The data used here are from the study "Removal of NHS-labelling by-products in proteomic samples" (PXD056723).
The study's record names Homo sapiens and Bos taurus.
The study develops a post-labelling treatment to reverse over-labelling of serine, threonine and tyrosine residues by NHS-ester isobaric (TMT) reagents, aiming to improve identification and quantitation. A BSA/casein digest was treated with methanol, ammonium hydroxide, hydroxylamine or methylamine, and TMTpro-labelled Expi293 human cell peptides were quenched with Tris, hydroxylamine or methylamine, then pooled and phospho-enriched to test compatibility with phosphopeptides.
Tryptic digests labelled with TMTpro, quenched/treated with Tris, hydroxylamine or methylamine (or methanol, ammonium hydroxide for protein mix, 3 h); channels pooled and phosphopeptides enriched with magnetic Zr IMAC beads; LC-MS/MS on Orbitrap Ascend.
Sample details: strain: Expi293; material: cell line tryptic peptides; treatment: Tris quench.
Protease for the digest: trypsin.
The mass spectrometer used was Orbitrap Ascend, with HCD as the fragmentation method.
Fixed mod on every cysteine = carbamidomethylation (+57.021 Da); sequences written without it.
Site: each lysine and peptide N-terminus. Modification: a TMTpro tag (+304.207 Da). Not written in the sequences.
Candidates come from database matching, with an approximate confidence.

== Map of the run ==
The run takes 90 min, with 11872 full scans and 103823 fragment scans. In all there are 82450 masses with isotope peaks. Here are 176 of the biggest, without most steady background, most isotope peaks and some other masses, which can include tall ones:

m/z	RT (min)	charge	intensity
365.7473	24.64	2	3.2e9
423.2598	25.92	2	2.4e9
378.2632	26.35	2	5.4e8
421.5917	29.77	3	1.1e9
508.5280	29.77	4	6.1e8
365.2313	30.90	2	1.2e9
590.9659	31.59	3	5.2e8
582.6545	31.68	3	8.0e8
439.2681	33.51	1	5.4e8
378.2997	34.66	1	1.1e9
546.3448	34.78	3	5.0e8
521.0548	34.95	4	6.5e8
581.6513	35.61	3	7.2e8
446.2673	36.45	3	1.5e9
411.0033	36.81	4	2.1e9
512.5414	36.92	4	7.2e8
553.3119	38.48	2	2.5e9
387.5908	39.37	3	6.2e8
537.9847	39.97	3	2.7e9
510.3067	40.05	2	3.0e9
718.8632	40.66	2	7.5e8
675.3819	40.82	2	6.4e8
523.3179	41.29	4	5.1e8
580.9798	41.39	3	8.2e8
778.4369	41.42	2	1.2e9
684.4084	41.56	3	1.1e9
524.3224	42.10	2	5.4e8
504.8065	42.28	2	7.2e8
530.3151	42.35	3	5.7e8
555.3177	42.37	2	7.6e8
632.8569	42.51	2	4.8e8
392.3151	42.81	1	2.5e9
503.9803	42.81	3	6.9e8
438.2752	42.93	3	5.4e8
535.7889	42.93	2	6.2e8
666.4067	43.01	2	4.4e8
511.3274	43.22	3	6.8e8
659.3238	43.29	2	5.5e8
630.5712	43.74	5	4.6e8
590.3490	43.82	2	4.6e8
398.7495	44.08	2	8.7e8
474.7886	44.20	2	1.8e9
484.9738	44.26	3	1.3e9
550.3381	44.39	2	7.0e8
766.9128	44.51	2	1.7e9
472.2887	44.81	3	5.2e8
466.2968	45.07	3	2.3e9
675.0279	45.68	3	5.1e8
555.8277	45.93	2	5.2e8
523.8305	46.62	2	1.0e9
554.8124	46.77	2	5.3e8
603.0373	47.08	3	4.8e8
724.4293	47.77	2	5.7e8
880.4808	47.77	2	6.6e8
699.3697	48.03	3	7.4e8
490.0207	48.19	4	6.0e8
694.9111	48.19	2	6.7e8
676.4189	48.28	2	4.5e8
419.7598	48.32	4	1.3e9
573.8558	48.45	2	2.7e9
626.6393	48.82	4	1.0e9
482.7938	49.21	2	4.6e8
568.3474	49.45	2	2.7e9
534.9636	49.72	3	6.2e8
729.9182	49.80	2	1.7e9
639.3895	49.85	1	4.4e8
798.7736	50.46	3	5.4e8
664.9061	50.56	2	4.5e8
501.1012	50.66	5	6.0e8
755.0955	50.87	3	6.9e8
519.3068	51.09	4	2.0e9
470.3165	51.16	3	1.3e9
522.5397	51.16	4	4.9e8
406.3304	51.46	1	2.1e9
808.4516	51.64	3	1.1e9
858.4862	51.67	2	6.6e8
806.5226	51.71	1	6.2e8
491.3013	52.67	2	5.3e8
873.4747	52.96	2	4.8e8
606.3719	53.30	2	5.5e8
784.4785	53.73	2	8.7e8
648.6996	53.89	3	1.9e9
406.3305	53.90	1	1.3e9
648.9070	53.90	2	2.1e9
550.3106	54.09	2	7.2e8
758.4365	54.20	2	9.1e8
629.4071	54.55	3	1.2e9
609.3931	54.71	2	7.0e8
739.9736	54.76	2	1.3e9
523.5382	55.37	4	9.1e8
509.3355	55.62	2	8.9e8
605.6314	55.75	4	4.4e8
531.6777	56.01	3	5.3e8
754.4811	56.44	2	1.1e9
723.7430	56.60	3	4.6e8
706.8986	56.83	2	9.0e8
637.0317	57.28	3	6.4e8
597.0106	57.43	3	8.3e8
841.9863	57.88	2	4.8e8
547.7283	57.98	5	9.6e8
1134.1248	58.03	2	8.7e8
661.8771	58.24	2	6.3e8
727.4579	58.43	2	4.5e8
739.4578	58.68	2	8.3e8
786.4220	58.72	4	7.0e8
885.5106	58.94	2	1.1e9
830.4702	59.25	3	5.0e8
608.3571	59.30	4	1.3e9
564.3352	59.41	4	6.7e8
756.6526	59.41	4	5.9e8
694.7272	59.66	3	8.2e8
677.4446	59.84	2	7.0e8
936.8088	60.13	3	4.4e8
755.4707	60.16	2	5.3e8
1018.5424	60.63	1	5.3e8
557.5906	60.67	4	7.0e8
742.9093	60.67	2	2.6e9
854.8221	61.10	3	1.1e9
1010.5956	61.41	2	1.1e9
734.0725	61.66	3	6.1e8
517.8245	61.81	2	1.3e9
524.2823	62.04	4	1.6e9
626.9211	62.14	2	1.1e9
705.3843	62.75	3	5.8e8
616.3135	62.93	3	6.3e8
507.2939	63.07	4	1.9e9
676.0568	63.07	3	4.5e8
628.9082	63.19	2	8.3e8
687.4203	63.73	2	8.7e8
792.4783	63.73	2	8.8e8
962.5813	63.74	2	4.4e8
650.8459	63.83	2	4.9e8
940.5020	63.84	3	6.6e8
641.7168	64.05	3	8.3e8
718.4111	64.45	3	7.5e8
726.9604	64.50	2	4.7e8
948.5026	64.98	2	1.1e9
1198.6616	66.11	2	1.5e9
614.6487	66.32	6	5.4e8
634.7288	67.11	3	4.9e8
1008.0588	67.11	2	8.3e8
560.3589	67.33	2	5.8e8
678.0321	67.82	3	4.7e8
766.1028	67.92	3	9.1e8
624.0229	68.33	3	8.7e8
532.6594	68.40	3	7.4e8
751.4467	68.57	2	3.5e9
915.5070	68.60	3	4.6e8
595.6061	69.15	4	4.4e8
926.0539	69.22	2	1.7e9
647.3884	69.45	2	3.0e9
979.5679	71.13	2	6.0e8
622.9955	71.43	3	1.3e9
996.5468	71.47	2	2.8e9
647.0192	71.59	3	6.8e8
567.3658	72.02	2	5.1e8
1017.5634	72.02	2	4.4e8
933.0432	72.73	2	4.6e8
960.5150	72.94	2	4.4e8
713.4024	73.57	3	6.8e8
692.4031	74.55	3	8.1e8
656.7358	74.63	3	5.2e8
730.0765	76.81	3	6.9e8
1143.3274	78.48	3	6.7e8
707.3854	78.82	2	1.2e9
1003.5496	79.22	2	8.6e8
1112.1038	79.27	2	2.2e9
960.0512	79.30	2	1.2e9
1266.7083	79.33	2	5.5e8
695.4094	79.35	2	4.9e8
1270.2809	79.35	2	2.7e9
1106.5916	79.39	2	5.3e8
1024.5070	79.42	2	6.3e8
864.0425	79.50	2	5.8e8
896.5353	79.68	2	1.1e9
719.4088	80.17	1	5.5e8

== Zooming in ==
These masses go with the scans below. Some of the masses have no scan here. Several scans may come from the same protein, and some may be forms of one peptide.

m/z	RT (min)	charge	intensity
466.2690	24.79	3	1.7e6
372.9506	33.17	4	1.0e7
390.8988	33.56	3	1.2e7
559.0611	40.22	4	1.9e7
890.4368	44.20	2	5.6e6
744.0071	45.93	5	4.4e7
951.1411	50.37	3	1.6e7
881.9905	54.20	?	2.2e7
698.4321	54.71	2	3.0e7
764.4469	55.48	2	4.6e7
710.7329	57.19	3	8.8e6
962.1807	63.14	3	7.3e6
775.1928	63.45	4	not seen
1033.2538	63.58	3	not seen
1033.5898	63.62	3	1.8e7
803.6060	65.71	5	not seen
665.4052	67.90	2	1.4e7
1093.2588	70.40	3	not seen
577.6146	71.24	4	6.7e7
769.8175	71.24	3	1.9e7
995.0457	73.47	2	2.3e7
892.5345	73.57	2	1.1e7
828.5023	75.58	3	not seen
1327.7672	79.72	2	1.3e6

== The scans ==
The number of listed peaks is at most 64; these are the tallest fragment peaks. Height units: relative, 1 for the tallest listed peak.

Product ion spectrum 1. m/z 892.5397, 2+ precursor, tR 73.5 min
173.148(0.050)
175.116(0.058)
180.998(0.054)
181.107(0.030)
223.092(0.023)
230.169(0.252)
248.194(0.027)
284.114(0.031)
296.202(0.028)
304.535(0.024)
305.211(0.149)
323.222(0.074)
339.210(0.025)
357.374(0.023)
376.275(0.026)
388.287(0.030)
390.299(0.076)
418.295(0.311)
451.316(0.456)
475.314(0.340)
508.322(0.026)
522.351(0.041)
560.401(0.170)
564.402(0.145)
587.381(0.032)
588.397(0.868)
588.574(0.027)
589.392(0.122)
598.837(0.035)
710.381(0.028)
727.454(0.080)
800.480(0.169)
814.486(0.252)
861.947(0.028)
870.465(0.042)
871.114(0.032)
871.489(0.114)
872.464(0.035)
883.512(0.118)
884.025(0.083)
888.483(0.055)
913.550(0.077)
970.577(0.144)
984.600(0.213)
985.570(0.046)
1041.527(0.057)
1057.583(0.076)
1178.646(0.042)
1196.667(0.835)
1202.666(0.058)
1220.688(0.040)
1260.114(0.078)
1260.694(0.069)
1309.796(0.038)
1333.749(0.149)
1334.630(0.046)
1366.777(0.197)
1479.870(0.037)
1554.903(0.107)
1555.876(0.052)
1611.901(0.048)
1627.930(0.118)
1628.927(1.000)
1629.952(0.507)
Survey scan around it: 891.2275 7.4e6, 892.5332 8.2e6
Matched peaks: 451.316 (y1+ +K) | 564.402 (y2+ +I) | 727.454 (y3+ +Y) | 814.486 (y4+ +S) | 913.550 (y5+ +V) | 984.600 (y6+ +A) | 1196.667 (y8+ +PD) | 598.837 (y8++) | 1366.777 (y10+ +GI) | 418.295 (b1+ +L) | 475.314 (b2+ +G) | 588.397 (b3+ +I) | 800.480 (b5+ +PD) | 970.577 (b7+ +AV) | 1220.688 (b9+ +SY) | 1333.749 (b10+ +I) | 1178.646 (y8-H2O+) | 1202.666 (b9-H2O+) | 390.299 (a1+) | 560.401 (a3+) | 883.512 (precursor-H2O++) | 884.025 (precursor-NH3++) | 305.211 (tag ion)
Best candidate: LGIPDAVSYIK - 0.99

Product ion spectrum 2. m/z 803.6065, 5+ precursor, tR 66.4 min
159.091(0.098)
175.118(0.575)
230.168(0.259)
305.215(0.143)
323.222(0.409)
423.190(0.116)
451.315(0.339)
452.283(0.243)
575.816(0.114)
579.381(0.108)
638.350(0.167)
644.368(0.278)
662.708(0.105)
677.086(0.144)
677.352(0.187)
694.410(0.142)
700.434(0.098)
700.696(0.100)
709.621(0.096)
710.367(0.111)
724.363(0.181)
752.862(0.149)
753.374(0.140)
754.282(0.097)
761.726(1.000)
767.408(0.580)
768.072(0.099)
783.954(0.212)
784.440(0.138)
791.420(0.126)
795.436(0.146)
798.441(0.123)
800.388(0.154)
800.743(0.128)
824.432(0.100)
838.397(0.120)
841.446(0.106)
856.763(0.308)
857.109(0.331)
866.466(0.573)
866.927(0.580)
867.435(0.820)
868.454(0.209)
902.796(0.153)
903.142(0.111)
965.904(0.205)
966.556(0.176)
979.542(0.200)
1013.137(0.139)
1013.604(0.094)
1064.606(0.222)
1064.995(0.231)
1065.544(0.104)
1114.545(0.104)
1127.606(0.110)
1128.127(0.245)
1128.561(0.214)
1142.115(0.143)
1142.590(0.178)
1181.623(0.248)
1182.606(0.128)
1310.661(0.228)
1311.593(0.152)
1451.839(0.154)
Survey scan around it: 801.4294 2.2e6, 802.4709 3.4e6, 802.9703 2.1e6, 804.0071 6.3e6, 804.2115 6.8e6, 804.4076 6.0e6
Matched peaks: none made
Best candidate: unidentified

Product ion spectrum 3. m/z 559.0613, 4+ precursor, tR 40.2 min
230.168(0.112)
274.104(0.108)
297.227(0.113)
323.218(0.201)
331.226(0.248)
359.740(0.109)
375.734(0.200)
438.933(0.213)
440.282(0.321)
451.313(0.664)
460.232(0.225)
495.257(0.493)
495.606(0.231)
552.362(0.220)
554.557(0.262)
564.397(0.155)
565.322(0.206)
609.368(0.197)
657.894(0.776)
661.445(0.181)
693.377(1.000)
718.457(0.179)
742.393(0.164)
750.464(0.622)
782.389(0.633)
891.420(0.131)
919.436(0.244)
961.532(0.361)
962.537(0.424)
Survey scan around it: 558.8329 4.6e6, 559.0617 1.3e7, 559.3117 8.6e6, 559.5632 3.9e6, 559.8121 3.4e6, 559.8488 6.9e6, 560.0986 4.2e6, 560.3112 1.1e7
Matched peaks: none made
Best candidate: not identified

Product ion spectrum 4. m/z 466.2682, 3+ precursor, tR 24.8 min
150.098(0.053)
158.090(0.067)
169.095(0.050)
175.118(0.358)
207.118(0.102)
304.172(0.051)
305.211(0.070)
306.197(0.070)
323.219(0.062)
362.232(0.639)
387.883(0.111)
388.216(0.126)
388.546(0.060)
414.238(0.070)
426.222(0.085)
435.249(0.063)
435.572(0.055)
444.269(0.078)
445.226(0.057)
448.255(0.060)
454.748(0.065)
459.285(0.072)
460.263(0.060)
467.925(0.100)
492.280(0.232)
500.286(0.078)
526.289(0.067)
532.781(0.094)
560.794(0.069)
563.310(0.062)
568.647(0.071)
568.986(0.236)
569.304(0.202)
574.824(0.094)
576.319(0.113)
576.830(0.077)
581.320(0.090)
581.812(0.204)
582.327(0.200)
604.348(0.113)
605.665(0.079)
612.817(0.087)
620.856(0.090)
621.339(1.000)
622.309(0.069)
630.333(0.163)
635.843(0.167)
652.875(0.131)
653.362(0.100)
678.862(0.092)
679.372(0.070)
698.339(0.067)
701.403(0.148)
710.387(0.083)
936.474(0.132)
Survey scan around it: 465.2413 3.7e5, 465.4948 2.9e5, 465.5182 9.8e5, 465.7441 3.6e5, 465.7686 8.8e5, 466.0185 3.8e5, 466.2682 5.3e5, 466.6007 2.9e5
Matched peaks: 175.118 (y1+ +R) | 414.238 (y4+ +PAA) | 582.327 (y6+ +PA) | 653.362 (y7+ +A) | 710.387 (y8+ +G) | 936.474 (y10+ +PE) | 492.280 (b7++) | 576.319 (b9++ +PA) | 158.090 (y1-NH3+) | 460.263 (precursor-H2O+++) | 305.211 (tag ion)
Best candidate: RPEGAPAPAAR - 0.99

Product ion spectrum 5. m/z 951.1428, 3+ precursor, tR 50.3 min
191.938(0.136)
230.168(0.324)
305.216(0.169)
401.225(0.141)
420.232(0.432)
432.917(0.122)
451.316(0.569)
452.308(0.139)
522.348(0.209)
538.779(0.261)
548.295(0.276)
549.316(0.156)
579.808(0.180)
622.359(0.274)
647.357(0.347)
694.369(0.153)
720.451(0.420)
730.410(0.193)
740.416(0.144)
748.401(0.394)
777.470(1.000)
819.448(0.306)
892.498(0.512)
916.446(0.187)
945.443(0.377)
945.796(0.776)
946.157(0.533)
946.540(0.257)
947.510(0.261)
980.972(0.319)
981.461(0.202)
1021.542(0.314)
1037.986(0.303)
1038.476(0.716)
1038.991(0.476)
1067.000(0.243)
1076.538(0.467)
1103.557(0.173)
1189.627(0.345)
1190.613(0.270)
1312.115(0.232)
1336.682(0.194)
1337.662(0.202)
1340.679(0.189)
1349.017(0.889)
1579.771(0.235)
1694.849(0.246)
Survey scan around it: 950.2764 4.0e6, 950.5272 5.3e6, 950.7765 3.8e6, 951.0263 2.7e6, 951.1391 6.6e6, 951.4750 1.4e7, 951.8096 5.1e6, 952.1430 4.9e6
Matched peaks: 451.316 (y1+ +K) | 522.348 (y2+ +A) | 720.451 (y4+ +PT) | 777.470 (y5+ +G) | 892.498 (y6+ +D) | 1021.542 (y7+ +E) | 579.808 (y8++ +H) | 420.232 (b1+ +D) | 548.295 (b2+ +Q) | 647.357 (b3+ +V) | 748.401 (b4+ +T) | 819.448 (b5+ +A) | 947.510 (b6+ +Q) | 1076.538 (b7+ +E) | 1189.627 (b8+ +I) | 1336.682 (b9+ +F) | 1579.771 (b11+ +QD) | 1037.986 (b15++) | 730.410 (b4-H2O+)
Best candidate: DQVTAQEIFQDNHEDGPTAK - 0.99

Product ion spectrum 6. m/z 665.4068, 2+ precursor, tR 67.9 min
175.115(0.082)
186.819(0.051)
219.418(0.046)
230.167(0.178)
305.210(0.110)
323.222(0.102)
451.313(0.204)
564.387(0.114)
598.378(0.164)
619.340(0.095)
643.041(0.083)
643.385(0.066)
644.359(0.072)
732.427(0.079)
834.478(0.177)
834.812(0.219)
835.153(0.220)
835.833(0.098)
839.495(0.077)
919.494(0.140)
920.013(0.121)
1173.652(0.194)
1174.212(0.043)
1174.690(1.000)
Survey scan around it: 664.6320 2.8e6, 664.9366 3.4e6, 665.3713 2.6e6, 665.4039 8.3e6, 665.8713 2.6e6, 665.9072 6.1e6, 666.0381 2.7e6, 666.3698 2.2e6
Matched peaks: none made
Best candidate: no confident match

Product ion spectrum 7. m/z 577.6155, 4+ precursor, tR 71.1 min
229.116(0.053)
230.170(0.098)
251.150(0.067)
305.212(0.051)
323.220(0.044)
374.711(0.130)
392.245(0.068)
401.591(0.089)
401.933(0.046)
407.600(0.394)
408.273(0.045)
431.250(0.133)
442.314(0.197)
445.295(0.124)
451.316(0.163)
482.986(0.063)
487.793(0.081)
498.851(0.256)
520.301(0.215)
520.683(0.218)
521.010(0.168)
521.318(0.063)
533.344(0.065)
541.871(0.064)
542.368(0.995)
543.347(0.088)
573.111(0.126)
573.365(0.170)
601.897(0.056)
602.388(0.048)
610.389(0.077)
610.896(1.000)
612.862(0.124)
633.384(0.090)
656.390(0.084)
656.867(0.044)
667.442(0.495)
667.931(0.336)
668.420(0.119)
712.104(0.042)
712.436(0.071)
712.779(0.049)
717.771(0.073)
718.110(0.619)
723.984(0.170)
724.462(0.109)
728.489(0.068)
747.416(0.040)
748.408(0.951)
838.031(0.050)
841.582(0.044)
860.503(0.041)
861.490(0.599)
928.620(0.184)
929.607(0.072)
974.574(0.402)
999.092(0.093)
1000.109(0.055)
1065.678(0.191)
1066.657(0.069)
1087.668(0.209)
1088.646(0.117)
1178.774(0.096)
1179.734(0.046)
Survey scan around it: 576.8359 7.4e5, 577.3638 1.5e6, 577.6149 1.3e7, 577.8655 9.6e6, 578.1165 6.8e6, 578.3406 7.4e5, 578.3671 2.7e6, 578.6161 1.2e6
Matched peaks: 451.316 (y1+ +K) | 442.314 (y2++ +K) | 498.851 (y3++ +L) | 542.368 (y4++ +S) | 610.896 (y5++ +H) | 407.600 (y5+++) | 667.442 (y6++ +I) | 445.295 (y6+++) | 723.984 (y7++ +I) | 482.986 (y7+++) | 520.683 (y8+++ +I) | 838.031 (y9++ +D) | 392.245 (b1+ +S) | 520.301 (b2+ +Q) | 633.384 (b3+ +L) | 748.408 (b4+ +D) | 861.490 (b5+ +I) | 974.574 (b6+ +I) | 1087.668 (b7+ +I) | 612.862 (b8++ +H) | 601.897 (y5-H2O++) | 602.388 (y5-NH3++) | 573.111 (precursor-H2O++++) | 573.365 (precursor-NH3++++) | 229.116 (int(LD)) | 251.150 (int(IH)) | 305.212 (tag ion)
Best candidate: SQLDIIIHSLKK - 0.99

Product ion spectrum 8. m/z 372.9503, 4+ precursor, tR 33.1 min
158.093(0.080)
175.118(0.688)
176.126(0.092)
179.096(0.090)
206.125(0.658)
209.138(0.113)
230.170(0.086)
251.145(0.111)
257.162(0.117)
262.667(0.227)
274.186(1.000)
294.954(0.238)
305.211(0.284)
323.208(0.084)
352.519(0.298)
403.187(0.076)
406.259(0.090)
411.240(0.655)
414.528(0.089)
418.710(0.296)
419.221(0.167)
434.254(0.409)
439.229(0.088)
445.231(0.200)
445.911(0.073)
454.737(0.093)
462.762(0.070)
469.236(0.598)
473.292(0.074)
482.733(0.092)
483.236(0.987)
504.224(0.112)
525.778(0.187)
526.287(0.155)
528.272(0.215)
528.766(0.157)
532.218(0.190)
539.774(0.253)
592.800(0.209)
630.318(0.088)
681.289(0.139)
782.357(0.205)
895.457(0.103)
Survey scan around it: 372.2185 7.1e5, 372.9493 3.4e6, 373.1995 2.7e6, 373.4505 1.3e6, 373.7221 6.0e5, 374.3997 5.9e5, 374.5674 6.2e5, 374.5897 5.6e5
Matched peaks: 175.118 (y1+ +R) | 274.186 (y2+ +V) | 411.240 (y3+ +H) | 206.125 (y3++) | 262.667 (y4++ +L) | 528.272 (y8++) | 352.519 (y8+++) | 434.254 (b1+ +E) | 418.710 (b4++ +MRD) | 483.236 (b5++ +E) | 539.774 (b6++ +L) | 158.093 (y1-NH3+) | 257.162 (y2-NH3+) | 406.259 (a1+) | 532.218 (int(MRDE)) | 305.211 (tag ion)
Best candidate: EMRDELHVR - 0.99

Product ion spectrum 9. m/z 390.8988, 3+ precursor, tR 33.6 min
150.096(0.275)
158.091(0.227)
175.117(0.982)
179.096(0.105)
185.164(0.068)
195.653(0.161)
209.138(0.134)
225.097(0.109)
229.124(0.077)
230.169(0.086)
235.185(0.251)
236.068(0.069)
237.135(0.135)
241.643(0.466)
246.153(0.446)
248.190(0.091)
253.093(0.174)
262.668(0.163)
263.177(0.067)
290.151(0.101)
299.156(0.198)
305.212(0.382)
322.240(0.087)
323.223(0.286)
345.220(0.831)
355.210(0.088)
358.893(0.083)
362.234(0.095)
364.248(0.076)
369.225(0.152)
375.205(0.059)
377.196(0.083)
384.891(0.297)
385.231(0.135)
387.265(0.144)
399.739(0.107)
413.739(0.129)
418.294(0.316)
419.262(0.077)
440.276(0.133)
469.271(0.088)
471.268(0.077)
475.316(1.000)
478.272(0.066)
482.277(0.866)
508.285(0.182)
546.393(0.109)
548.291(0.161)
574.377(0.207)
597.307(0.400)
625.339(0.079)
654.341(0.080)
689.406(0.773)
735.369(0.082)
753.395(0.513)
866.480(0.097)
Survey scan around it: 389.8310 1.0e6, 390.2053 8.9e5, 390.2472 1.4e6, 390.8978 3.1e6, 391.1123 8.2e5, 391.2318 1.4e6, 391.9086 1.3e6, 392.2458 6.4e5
Matched peaks: 175.117 (y1+ +R) | 246.153 (y2+ +A) | 345.220 (y3+ +V) | 482.277 (y4+ +H) | 241.643 (y4++) | 597.307 (y5+ +D) | 299.156 (y5++) | 753.395 (y7+ +GV) | 377.196 (y7++) | 418.294 (b1+ +I) | 475.316 (b2+ +G) | 574.377 (b3+ +V) | 689.406 (b4+ +D) | 413.739 (b5++ +H) | 158.091 (y1-NH3+) | 229.124 (y2-NH3+) | 290.151 (y5-H2O++) | 735.369 (y7-H2O+) | 546.393 (a3+) | 384.891 (precursor-H2O+++) | 225.097 (int(DH-CO)) | 253.093 (int(DH)) | 305.212 (tag ion)
Best candidate: IGVDHVAR - 0.99

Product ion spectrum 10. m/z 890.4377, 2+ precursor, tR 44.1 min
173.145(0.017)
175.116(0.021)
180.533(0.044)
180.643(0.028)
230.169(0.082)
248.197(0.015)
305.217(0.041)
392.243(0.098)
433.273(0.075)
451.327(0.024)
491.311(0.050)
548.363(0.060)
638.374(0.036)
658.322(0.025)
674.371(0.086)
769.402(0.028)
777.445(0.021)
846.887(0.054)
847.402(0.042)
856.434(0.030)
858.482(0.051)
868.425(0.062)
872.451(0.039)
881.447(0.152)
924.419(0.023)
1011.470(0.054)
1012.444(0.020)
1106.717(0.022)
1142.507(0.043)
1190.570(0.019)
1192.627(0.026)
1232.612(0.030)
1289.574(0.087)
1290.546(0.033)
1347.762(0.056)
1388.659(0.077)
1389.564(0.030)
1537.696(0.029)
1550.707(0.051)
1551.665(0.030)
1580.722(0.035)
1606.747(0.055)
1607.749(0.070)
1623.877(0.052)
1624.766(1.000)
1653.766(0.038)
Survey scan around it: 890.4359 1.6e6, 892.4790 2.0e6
Matched peaks: 175.116 (y1+ +R) | 1011.470 (y11+) | 1142.507 (y12+ +M) | 1289.574 (y13+ +F) | 1388.659 (y14+ +V) | 392.243 (b1+ +S) | 491.311 (b2+ +V) | 638.374 (b3+ +F) | 1232.612 (b9+) | 881.447 (precursor-H2O++)
Best candidate: SVFMSSTTSASGTGR - 0.90

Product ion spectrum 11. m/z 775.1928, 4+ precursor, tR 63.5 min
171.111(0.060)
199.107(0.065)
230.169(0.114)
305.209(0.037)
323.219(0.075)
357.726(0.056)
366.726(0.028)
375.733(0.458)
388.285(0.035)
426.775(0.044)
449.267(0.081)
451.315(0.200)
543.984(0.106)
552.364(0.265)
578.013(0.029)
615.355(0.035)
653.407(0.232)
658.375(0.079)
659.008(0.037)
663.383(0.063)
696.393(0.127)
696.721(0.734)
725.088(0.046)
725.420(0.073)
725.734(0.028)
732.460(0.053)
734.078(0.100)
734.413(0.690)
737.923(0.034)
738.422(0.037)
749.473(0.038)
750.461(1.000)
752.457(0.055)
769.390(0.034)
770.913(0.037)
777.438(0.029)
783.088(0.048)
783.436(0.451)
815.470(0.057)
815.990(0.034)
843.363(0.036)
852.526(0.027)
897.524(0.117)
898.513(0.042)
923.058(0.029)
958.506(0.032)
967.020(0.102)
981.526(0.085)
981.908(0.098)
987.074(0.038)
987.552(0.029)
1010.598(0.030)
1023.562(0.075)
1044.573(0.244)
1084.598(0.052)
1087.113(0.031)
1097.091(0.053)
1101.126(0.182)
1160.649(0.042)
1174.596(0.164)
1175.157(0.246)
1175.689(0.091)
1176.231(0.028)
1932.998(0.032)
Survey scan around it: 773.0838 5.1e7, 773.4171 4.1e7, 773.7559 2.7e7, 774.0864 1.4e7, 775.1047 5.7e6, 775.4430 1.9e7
Matched peaks: 451.315 (y1+ +K) | 552.364 (y2+ +T) | 653.407 (y3+ +T) | 750.461 (y4+ +P) | 375.733 (y4++) | 897.524 (y5+ +F) | 449.267 (y5++) | 1010.598 (y6+ +L) | 852.526 (b2+ +KD) | 426.775 (b2++) | 815.470 (b6++) | 543.984 (b6+++) | 615.355 (b8+++ +TL) | 987.074 (b9++ +E) | 658.375 (b9+++) | 1044.573 (b10++ +D) | 696.721 (b10+++) | 1101.126 (b11++ +L) | 734.413 (b11+++) | 783.436 (b12+++ +F) | 732.460 (y4-H2O+) | 366.726 (y4-H2O++) | 171.111 (int(PT-CO)) | 199.107 (int(PT)) | 305.209 (tag ion)
Best candidate: KDEKTDTLEDLFPTTK - 0.99

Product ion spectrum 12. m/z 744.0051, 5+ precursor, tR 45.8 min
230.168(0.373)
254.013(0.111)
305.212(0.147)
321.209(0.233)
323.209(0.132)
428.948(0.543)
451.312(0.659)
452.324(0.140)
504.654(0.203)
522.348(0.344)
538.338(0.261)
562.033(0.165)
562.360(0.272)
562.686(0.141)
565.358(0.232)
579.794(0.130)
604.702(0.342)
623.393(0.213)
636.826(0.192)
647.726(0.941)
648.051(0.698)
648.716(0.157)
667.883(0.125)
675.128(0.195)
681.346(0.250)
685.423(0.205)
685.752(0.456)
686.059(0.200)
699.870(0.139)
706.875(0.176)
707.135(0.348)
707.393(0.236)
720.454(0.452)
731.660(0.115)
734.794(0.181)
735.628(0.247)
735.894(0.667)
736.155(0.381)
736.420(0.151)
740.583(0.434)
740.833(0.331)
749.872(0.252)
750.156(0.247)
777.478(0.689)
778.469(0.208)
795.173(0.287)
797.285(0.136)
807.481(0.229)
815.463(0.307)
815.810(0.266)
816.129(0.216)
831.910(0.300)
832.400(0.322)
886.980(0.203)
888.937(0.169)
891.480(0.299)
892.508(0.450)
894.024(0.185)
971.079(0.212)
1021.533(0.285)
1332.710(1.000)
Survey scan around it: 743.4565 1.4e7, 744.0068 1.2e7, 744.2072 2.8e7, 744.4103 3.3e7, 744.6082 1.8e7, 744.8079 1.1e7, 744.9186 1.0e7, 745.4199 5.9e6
Compared with scan 5, this peptide measures about 864.58 Da heavier. Shared peaks include scan 5's y1+, y2+, y4+, y5+, y6+, y7+ and y8++.
Matched peaks: 451.312 (y1+ +K) | 522.348 (y2+ +A) | 623.393 (y3+ +T) | 720.454 (y4+ +P) | 777.478 (y5+ +G) | 892.508 (y6+ +D) | 1021.533 (y7+ +E) | 579.794 (y8++ +H) | 636.826 (y9++ +N) | 831.910 (y12++ +FQD) | 428.948 (b3+++ +KKD) | 504.654 (b5+++ +QV) | 538.338 (b6+++ +T) | 562.033 (b7+++ +A) | 604.702 (b8+++ +Q) | 971.079 (b9++ +E) | 647.726 (b9+++) | 685.423 (b10+++ +I) | 815.463 (b13+++ +FQD) | 749.872 (y11-NH3++) | 305.212 (tag ion) | 685.752 (b10+++ isotope)
Best candidate: KKDQVTAQEIFQDNHEDGPTAK - 0.99

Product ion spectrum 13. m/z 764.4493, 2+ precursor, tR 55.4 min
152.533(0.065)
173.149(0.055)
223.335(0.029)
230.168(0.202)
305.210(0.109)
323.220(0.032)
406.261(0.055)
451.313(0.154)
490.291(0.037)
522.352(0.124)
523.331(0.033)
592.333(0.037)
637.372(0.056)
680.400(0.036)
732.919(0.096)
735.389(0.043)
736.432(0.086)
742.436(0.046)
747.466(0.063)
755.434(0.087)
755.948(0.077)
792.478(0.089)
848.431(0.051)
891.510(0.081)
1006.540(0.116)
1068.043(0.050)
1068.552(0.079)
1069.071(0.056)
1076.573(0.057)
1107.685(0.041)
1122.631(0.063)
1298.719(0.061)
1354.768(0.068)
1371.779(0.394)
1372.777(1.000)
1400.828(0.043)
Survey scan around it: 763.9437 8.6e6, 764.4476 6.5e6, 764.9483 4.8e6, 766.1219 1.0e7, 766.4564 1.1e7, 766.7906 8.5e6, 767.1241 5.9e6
Matched peaks: 451.313 (y1+ +K) | 522.352 (y2+ +A) | 637.372 (y3+ +D) | 736.432 (y4+ +V) | 1122.631 (y7+ +WTV) | 406.261 (b1+ +T) | 592.333 (b2+ +W) | 891.510 (b5+ +TVV) | 1006.540 (b6+ +D) | 755.434 (precursor-H2O++) | 305.210 (tag ion)
Best candidate: TWTVVDAK - 0.99

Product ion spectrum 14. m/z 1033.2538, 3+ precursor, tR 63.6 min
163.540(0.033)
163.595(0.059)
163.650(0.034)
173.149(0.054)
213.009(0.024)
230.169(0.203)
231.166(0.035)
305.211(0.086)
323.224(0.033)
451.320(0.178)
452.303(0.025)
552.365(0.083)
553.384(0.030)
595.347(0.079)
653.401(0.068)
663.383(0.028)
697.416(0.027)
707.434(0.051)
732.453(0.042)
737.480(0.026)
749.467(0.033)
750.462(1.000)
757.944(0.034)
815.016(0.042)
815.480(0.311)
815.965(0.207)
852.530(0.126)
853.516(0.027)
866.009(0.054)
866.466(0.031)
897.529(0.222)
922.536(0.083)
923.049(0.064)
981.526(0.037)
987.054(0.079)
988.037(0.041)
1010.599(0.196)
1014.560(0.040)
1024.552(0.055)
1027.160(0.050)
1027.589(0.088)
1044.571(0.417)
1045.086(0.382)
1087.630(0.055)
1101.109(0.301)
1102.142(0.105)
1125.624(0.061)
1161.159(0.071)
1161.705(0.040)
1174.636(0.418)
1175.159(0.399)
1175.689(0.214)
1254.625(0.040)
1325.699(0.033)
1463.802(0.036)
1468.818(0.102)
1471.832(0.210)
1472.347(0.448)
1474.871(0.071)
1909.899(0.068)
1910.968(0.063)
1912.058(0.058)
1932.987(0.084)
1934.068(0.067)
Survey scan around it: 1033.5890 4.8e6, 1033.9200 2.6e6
Same neutral mass as scan 11, in a different charge state and at about the same time. Shared peaks include that scan's b10++, b11++, y1+, y2+, y3+, y4+, y5+ and y6+.
Matched peaks: 451.320 (y1+ +K) | 552.365 (y2+ +T) | 653.401 (y3+ +T) | 750.462 (y4+ +P) | 897.529 (y5+ +F) | 1010.599 (y6+ +L) | 1125.624 (y7+ +D) | 1468.818 (y10+ +TLE) | 852.530 (b2+ +KD) | 707.434 (b4++ +EK) | 815.480 (b6++ +TD) | 866.009 (b7++ +T) | 922.536 (b8++ +L) | 987.054 (b9++ +E) | 1044.571 (b10++ +D) | 1101.109 (b11++ +L) | 1174.636 (b12++ +F) | 732.453 (y4-H2O+) | 749.467 (b5-NH3++) | 1027.589 (precursor-NH3+++) | 305.211 (tag ion)
Best candidate: KDEKTDTLEDLFPTTK - 0.99

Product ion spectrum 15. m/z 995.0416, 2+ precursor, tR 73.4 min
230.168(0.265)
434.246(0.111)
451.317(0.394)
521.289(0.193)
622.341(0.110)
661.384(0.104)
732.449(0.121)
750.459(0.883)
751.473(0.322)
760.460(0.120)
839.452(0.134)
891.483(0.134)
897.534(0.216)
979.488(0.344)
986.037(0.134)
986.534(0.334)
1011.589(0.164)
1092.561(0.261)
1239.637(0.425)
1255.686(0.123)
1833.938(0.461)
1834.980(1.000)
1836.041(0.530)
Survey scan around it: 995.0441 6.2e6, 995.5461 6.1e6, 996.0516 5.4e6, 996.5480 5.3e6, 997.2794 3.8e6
Compared with scan 14, the neutral mass is about 1108.67 Da lighter. Recurring here: that scan's y1+, y4+ and y5+.
Matched peaks: 451.317 (y1+ +K) | 750.459 (y4+ +PTT) | 897.534 (y5+ +F) | 521.289 (b2+ +TD) | 622.341 (b3+ +T) | 979.488 (b6+ +LED) | 1092.561 (b7+ +L) | 1239.637 (b8+ +F) | 732.449 (y4-H2O+) | 986.037 (precursor-H2O++) | 986.534 (precursor-NH3++)
Best candidate: TDTLEDLFPTTK - 0.99

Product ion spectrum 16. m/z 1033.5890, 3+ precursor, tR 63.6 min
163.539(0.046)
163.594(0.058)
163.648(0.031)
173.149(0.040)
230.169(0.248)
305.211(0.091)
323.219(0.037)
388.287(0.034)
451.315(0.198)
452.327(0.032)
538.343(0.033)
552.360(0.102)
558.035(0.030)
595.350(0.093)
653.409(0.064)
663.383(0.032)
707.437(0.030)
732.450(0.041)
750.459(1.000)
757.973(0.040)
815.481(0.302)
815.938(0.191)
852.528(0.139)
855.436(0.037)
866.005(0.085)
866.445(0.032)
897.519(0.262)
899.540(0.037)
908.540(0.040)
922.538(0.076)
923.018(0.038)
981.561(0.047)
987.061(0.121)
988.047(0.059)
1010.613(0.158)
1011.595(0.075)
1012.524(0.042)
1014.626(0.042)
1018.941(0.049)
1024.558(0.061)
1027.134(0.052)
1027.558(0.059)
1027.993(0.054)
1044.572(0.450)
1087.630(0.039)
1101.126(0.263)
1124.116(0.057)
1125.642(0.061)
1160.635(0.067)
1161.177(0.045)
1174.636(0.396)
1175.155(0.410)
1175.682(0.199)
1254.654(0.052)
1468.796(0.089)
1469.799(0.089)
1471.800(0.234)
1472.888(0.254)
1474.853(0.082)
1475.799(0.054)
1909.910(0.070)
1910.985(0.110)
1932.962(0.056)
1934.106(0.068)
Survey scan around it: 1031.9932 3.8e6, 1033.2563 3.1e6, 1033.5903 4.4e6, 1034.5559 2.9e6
Matched peaks: 451.315 (y1+ +K) | 552.360 (y2+ +T) | 653.409 (y3+ +T) | 750.459 (y4+ +P) | 897.519 (y5+ +F) | 1010.613 (y6+ +L) | 1125.642 (y7+ +D) | 1254.654 (y8+ +E) | 1468.796 (y10+ +TL) | 852.528 (b2+ +KD) | 981.561 (b3+ +E) | 707.437 (b4++ +K) | 757.973 (b5++ +T) | 815.481 (b6++ +D) | 866.005 (b7++ +T) | 922.538 (b8++ +L) | 987.061 (b9++ +E) | 1044.572 (b10++ +D) | 1101.126 (b11++ +L) | 1174.636 (b12++ +F) | 732.450 (y4-H2O+) | 1027.558 (precursor-NH3+++) | 305.211 (tag ion) | 1469.799 (y10+ isotope)
Best candidate: KDEKTDTLEDLFPTTK at M+1 - 0.99

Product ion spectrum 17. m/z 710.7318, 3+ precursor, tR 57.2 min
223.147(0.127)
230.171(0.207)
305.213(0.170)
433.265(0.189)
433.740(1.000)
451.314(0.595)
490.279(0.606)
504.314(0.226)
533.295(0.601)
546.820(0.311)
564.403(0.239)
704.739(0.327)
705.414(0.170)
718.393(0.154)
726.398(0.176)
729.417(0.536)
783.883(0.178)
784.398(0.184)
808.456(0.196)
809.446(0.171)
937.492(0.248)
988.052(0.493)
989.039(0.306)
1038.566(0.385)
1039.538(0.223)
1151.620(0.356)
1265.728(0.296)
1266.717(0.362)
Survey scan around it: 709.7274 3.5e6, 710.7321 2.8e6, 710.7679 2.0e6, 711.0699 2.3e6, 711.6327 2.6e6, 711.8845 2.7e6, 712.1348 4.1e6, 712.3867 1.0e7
Matched peaks: 451.314 (y1+ +K) | 564.403 (y2+ +L) | 808.456 (y4+ +ED) | 937.492 (y5+ +E) | 1038.566 (y6+ +T) | 1151.620 (y7+ +I) | 533.295 (b2+ +NN) | 729.417 (b4+ +PV) | 433.740 (b5++ +H) | 490.279 (b6++ +L) | 546.820 (b7++ +I) | 726.398 (b10++ +TEE) | 704.739 (precursor-H2O+++) | 305.213 (tag ion)
Best candidate: NNPVHLITEEDLK - 0.99

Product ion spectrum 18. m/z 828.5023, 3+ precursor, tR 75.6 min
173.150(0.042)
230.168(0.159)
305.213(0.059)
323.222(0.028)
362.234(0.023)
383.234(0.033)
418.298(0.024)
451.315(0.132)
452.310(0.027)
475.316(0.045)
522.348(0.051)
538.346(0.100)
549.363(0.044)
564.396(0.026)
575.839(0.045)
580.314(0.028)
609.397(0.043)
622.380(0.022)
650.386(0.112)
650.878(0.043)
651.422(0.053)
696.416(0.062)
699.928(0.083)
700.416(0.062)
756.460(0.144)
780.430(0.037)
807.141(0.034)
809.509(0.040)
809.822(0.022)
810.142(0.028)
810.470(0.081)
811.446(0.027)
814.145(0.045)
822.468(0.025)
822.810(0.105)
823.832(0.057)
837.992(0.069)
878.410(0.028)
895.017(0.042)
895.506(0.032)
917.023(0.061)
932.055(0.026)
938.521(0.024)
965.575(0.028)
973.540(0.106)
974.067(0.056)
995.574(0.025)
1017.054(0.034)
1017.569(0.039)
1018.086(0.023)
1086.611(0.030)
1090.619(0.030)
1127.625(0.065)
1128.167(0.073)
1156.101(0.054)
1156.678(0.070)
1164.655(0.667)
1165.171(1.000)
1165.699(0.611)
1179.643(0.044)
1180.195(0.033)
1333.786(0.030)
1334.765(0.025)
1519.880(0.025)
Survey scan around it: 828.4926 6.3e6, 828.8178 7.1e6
Matched peaks: 451.315 (y1+ +K) | 538.346 (y2+ +S) | 965.575 (y6+) | 1333.786 (y10+) | 362.234 (b1+ +G) | 475.316 (b2+ +L) | 622.380 (b3+ +F) | 575.839 (b8++) | 917.023 (b15++) | 822.810 (precursor-NH3+++) | 305.213 (tag ion)
Best candidate: GLFSAITRPTAVNSLISK - 0.90

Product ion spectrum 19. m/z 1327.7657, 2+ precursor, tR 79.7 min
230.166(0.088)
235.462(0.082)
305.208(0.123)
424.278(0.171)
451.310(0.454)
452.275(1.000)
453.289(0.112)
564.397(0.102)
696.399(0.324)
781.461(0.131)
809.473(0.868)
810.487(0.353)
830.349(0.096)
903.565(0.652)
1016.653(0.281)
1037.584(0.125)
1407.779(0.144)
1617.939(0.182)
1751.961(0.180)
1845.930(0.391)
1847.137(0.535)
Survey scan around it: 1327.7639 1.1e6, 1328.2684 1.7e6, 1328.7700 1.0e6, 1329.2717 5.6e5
Matched peaks: 451.310 (y1+ +K) | 564.397 (y2+ +L) | 903.565 (y5+ +PEL) | 1016.653 (y6+ +L) | 1617.939 (y11+) | 452.275 (b1+ +F) | 696.399 (b3+ +PF) | 809.473 (b4+ +I) | 1037.584 (b6+ +PM) | 1751.961 (b12+) | 424.278 (a1+)
Best candidate: FPFIPMPLDYILPELLK - 0.90

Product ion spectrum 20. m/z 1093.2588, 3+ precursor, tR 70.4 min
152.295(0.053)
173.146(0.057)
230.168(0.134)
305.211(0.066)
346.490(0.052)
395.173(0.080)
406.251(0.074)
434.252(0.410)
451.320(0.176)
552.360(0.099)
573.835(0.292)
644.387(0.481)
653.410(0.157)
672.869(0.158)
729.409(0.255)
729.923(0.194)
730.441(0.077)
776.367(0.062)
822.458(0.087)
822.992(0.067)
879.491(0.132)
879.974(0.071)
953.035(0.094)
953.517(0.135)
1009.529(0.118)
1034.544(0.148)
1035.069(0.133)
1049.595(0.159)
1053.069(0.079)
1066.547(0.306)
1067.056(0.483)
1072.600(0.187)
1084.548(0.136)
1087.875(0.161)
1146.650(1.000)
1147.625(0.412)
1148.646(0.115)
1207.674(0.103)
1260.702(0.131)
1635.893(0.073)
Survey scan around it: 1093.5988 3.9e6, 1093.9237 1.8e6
Matched peaks: 451.320 (y1+ +K) | 552.360 (y2+ +T) | 653.410 (y3+ +T) | 1049.595 (y7+) | 1146.650 (y8+ +P) | 573.835 (y8++) | 1260.702 (y9+ +N) | 434.252 (b1+ +E) | 644.387 (b3+ +PL) | 1207.674 (b8+) | 672.869 (b9++ +H) | 729.409 (b10++ +I) | 822.458 (b11++ +W) | 879.491 (b12++ +N) | 1009.529 (b14++ +M[+15.9949]L) | 1066.547 (b15++ +N) | 406.251 (a1+) | 305.211 (tag ion) | 1067.056 (b15++ isotope)
Best candidate: EPLPPIQQHIWNM[+15.9949]LNPPAEVTTK - 0.90

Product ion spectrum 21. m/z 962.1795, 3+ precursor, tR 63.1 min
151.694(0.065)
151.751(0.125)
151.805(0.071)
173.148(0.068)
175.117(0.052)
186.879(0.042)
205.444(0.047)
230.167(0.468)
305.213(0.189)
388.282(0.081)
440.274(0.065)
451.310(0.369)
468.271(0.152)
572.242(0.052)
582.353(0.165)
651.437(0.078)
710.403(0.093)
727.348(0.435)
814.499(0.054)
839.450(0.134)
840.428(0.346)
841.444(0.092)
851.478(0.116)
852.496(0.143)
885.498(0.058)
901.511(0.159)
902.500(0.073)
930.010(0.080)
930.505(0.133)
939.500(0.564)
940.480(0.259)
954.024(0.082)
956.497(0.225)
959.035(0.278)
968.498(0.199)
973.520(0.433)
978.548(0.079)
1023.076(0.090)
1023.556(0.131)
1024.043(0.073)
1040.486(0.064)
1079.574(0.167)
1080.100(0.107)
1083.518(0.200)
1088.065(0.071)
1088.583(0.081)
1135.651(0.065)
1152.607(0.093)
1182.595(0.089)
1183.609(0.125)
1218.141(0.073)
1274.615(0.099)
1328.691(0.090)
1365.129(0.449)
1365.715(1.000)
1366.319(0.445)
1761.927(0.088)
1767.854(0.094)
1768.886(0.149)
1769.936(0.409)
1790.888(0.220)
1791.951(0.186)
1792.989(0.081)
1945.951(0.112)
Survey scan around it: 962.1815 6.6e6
Matched peaks: 451.310 (y1+ +K) | 582.353 (y2+ +M) | 710.403 (y3+ +Q) | 839.450 (y4+ +E) | 968.498 (y5+ +E) | 1083.518 (y6+ +D) | 1182.595 (y7+ +V) | 973.520 (y11++) | 1079.574 (y13++ +IV) | 468.271 (b1+ +Y) | 727.348 (b4+ +GSD) | 840.428 (b5+ +I) | 939.500 (b6+ +V) | 1183.609 (b8+ +PF) | 901.511 (b11++ +SKV) | 959.035 (b12++ +D) | 1023.556 (b13++ +E) | 1088.065 (b14++ +E) | 440.274 (a1+) | 956.497 (precursor-NH3+++) | 978.548 (int(PFSKVD)) | 305.213 (tag ion)
Best candidate: YGSDIVPFSKVDEEQMK - 0.99

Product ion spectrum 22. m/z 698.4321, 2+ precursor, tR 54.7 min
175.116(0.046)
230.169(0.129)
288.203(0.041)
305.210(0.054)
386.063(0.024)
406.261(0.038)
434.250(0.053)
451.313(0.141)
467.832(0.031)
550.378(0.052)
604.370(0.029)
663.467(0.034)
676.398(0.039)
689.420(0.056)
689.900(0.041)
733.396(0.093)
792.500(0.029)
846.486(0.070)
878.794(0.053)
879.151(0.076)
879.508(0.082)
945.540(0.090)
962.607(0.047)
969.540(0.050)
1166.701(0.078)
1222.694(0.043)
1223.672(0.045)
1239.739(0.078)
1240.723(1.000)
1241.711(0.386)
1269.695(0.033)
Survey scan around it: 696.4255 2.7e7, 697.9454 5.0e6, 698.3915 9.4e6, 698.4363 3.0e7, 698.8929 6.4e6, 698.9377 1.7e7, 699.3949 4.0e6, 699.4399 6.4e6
Matched peaks: 451.313 (y1+ +K) | 550.378 (y2+ +V) | 663.467 (y3+ +I) | 792.500 (y4+ +E) | 962.607 (y6+ +GL) | 434.250 (b1+ +E) | 733.396 (b4+ +GLE) | 846.486 (b5+ +I) | 945.540 (b6+ +V) | 406.261 (a1+) | 689.420 (precursor-H2O++) | 305.210 (tag ion)
Best candidate: EGLEIVK - 0.99

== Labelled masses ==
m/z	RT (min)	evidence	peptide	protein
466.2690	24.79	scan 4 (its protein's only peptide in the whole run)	RPEGAPAPAAR	MANEAL (rests on one peptide)
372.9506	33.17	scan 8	EMRDELHVR	UFL1
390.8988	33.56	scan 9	IGVDHVAR	COPS6
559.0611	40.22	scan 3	unassigned	-
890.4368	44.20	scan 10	SVFMSSTTSASGTGR	UFL1
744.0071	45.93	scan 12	KKDQVTAQEIFQDNHEDGPTAK	XRCC5
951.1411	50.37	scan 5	DQVTAQEIFQDNHEDGPTAK	XRCC5
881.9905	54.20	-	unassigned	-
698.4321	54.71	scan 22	EGLEIVK	XRCC5
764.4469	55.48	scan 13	TWTVVDAK	XRCC5
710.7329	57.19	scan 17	NNPVHLITEEDLK	UFL1
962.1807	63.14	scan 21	YGSDIVPFSKVDEEQMK	XRCC5
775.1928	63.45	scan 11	KDEKTDTLEDLFPTTK	XRCC5
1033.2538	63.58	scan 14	KDEKTDTLEDLFPTTK	XRCC5
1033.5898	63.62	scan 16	KDEKTDTLEDLFPTTK at M+1	XRCC5
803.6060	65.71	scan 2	unassigned	-
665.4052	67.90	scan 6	unassigned	-
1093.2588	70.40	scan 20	EPLPPIQQHIWNM[+15.9949]LNPPAEVTTK	XRCC5
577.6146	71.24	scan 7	SQLDIIIHSLKK	XRCC5
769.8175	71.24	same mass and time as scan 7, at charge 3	SQLDIIIHSLKK	XRCC5
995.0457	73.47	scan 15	TDTLEDLFPTTK	XRCC5
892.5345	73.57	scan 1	LGIPDAVSYIK	UFL1
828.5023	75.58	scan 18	GLFSAITRPTAVNSLISK	UFL1
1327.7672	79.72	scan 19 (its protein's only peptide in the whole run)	FPFIPMPLDYILPELLK	BCKDK (rests on one peptide)

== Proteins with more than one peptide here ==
- Scans 1, 8, 10, 17 and 18: 5 peptides of E3 UFM1-protein ligase 1 (UFL1, O94874). These scans cover residues 65-73, 192-209, 275-285, 390-402 and 519-533 of its 794 residues.
- Scans 5, 7, 11, 12, 13, 14, 15, 16, 20, 21 and 22: 9 peptides of X-ray repair cross-complementing protein 5 (XRCC5, P13010). These scans cover residues 145-156, 203-209, 275-282, 316-332, 466-481, 503-525 and 544-565 of its 732 residues.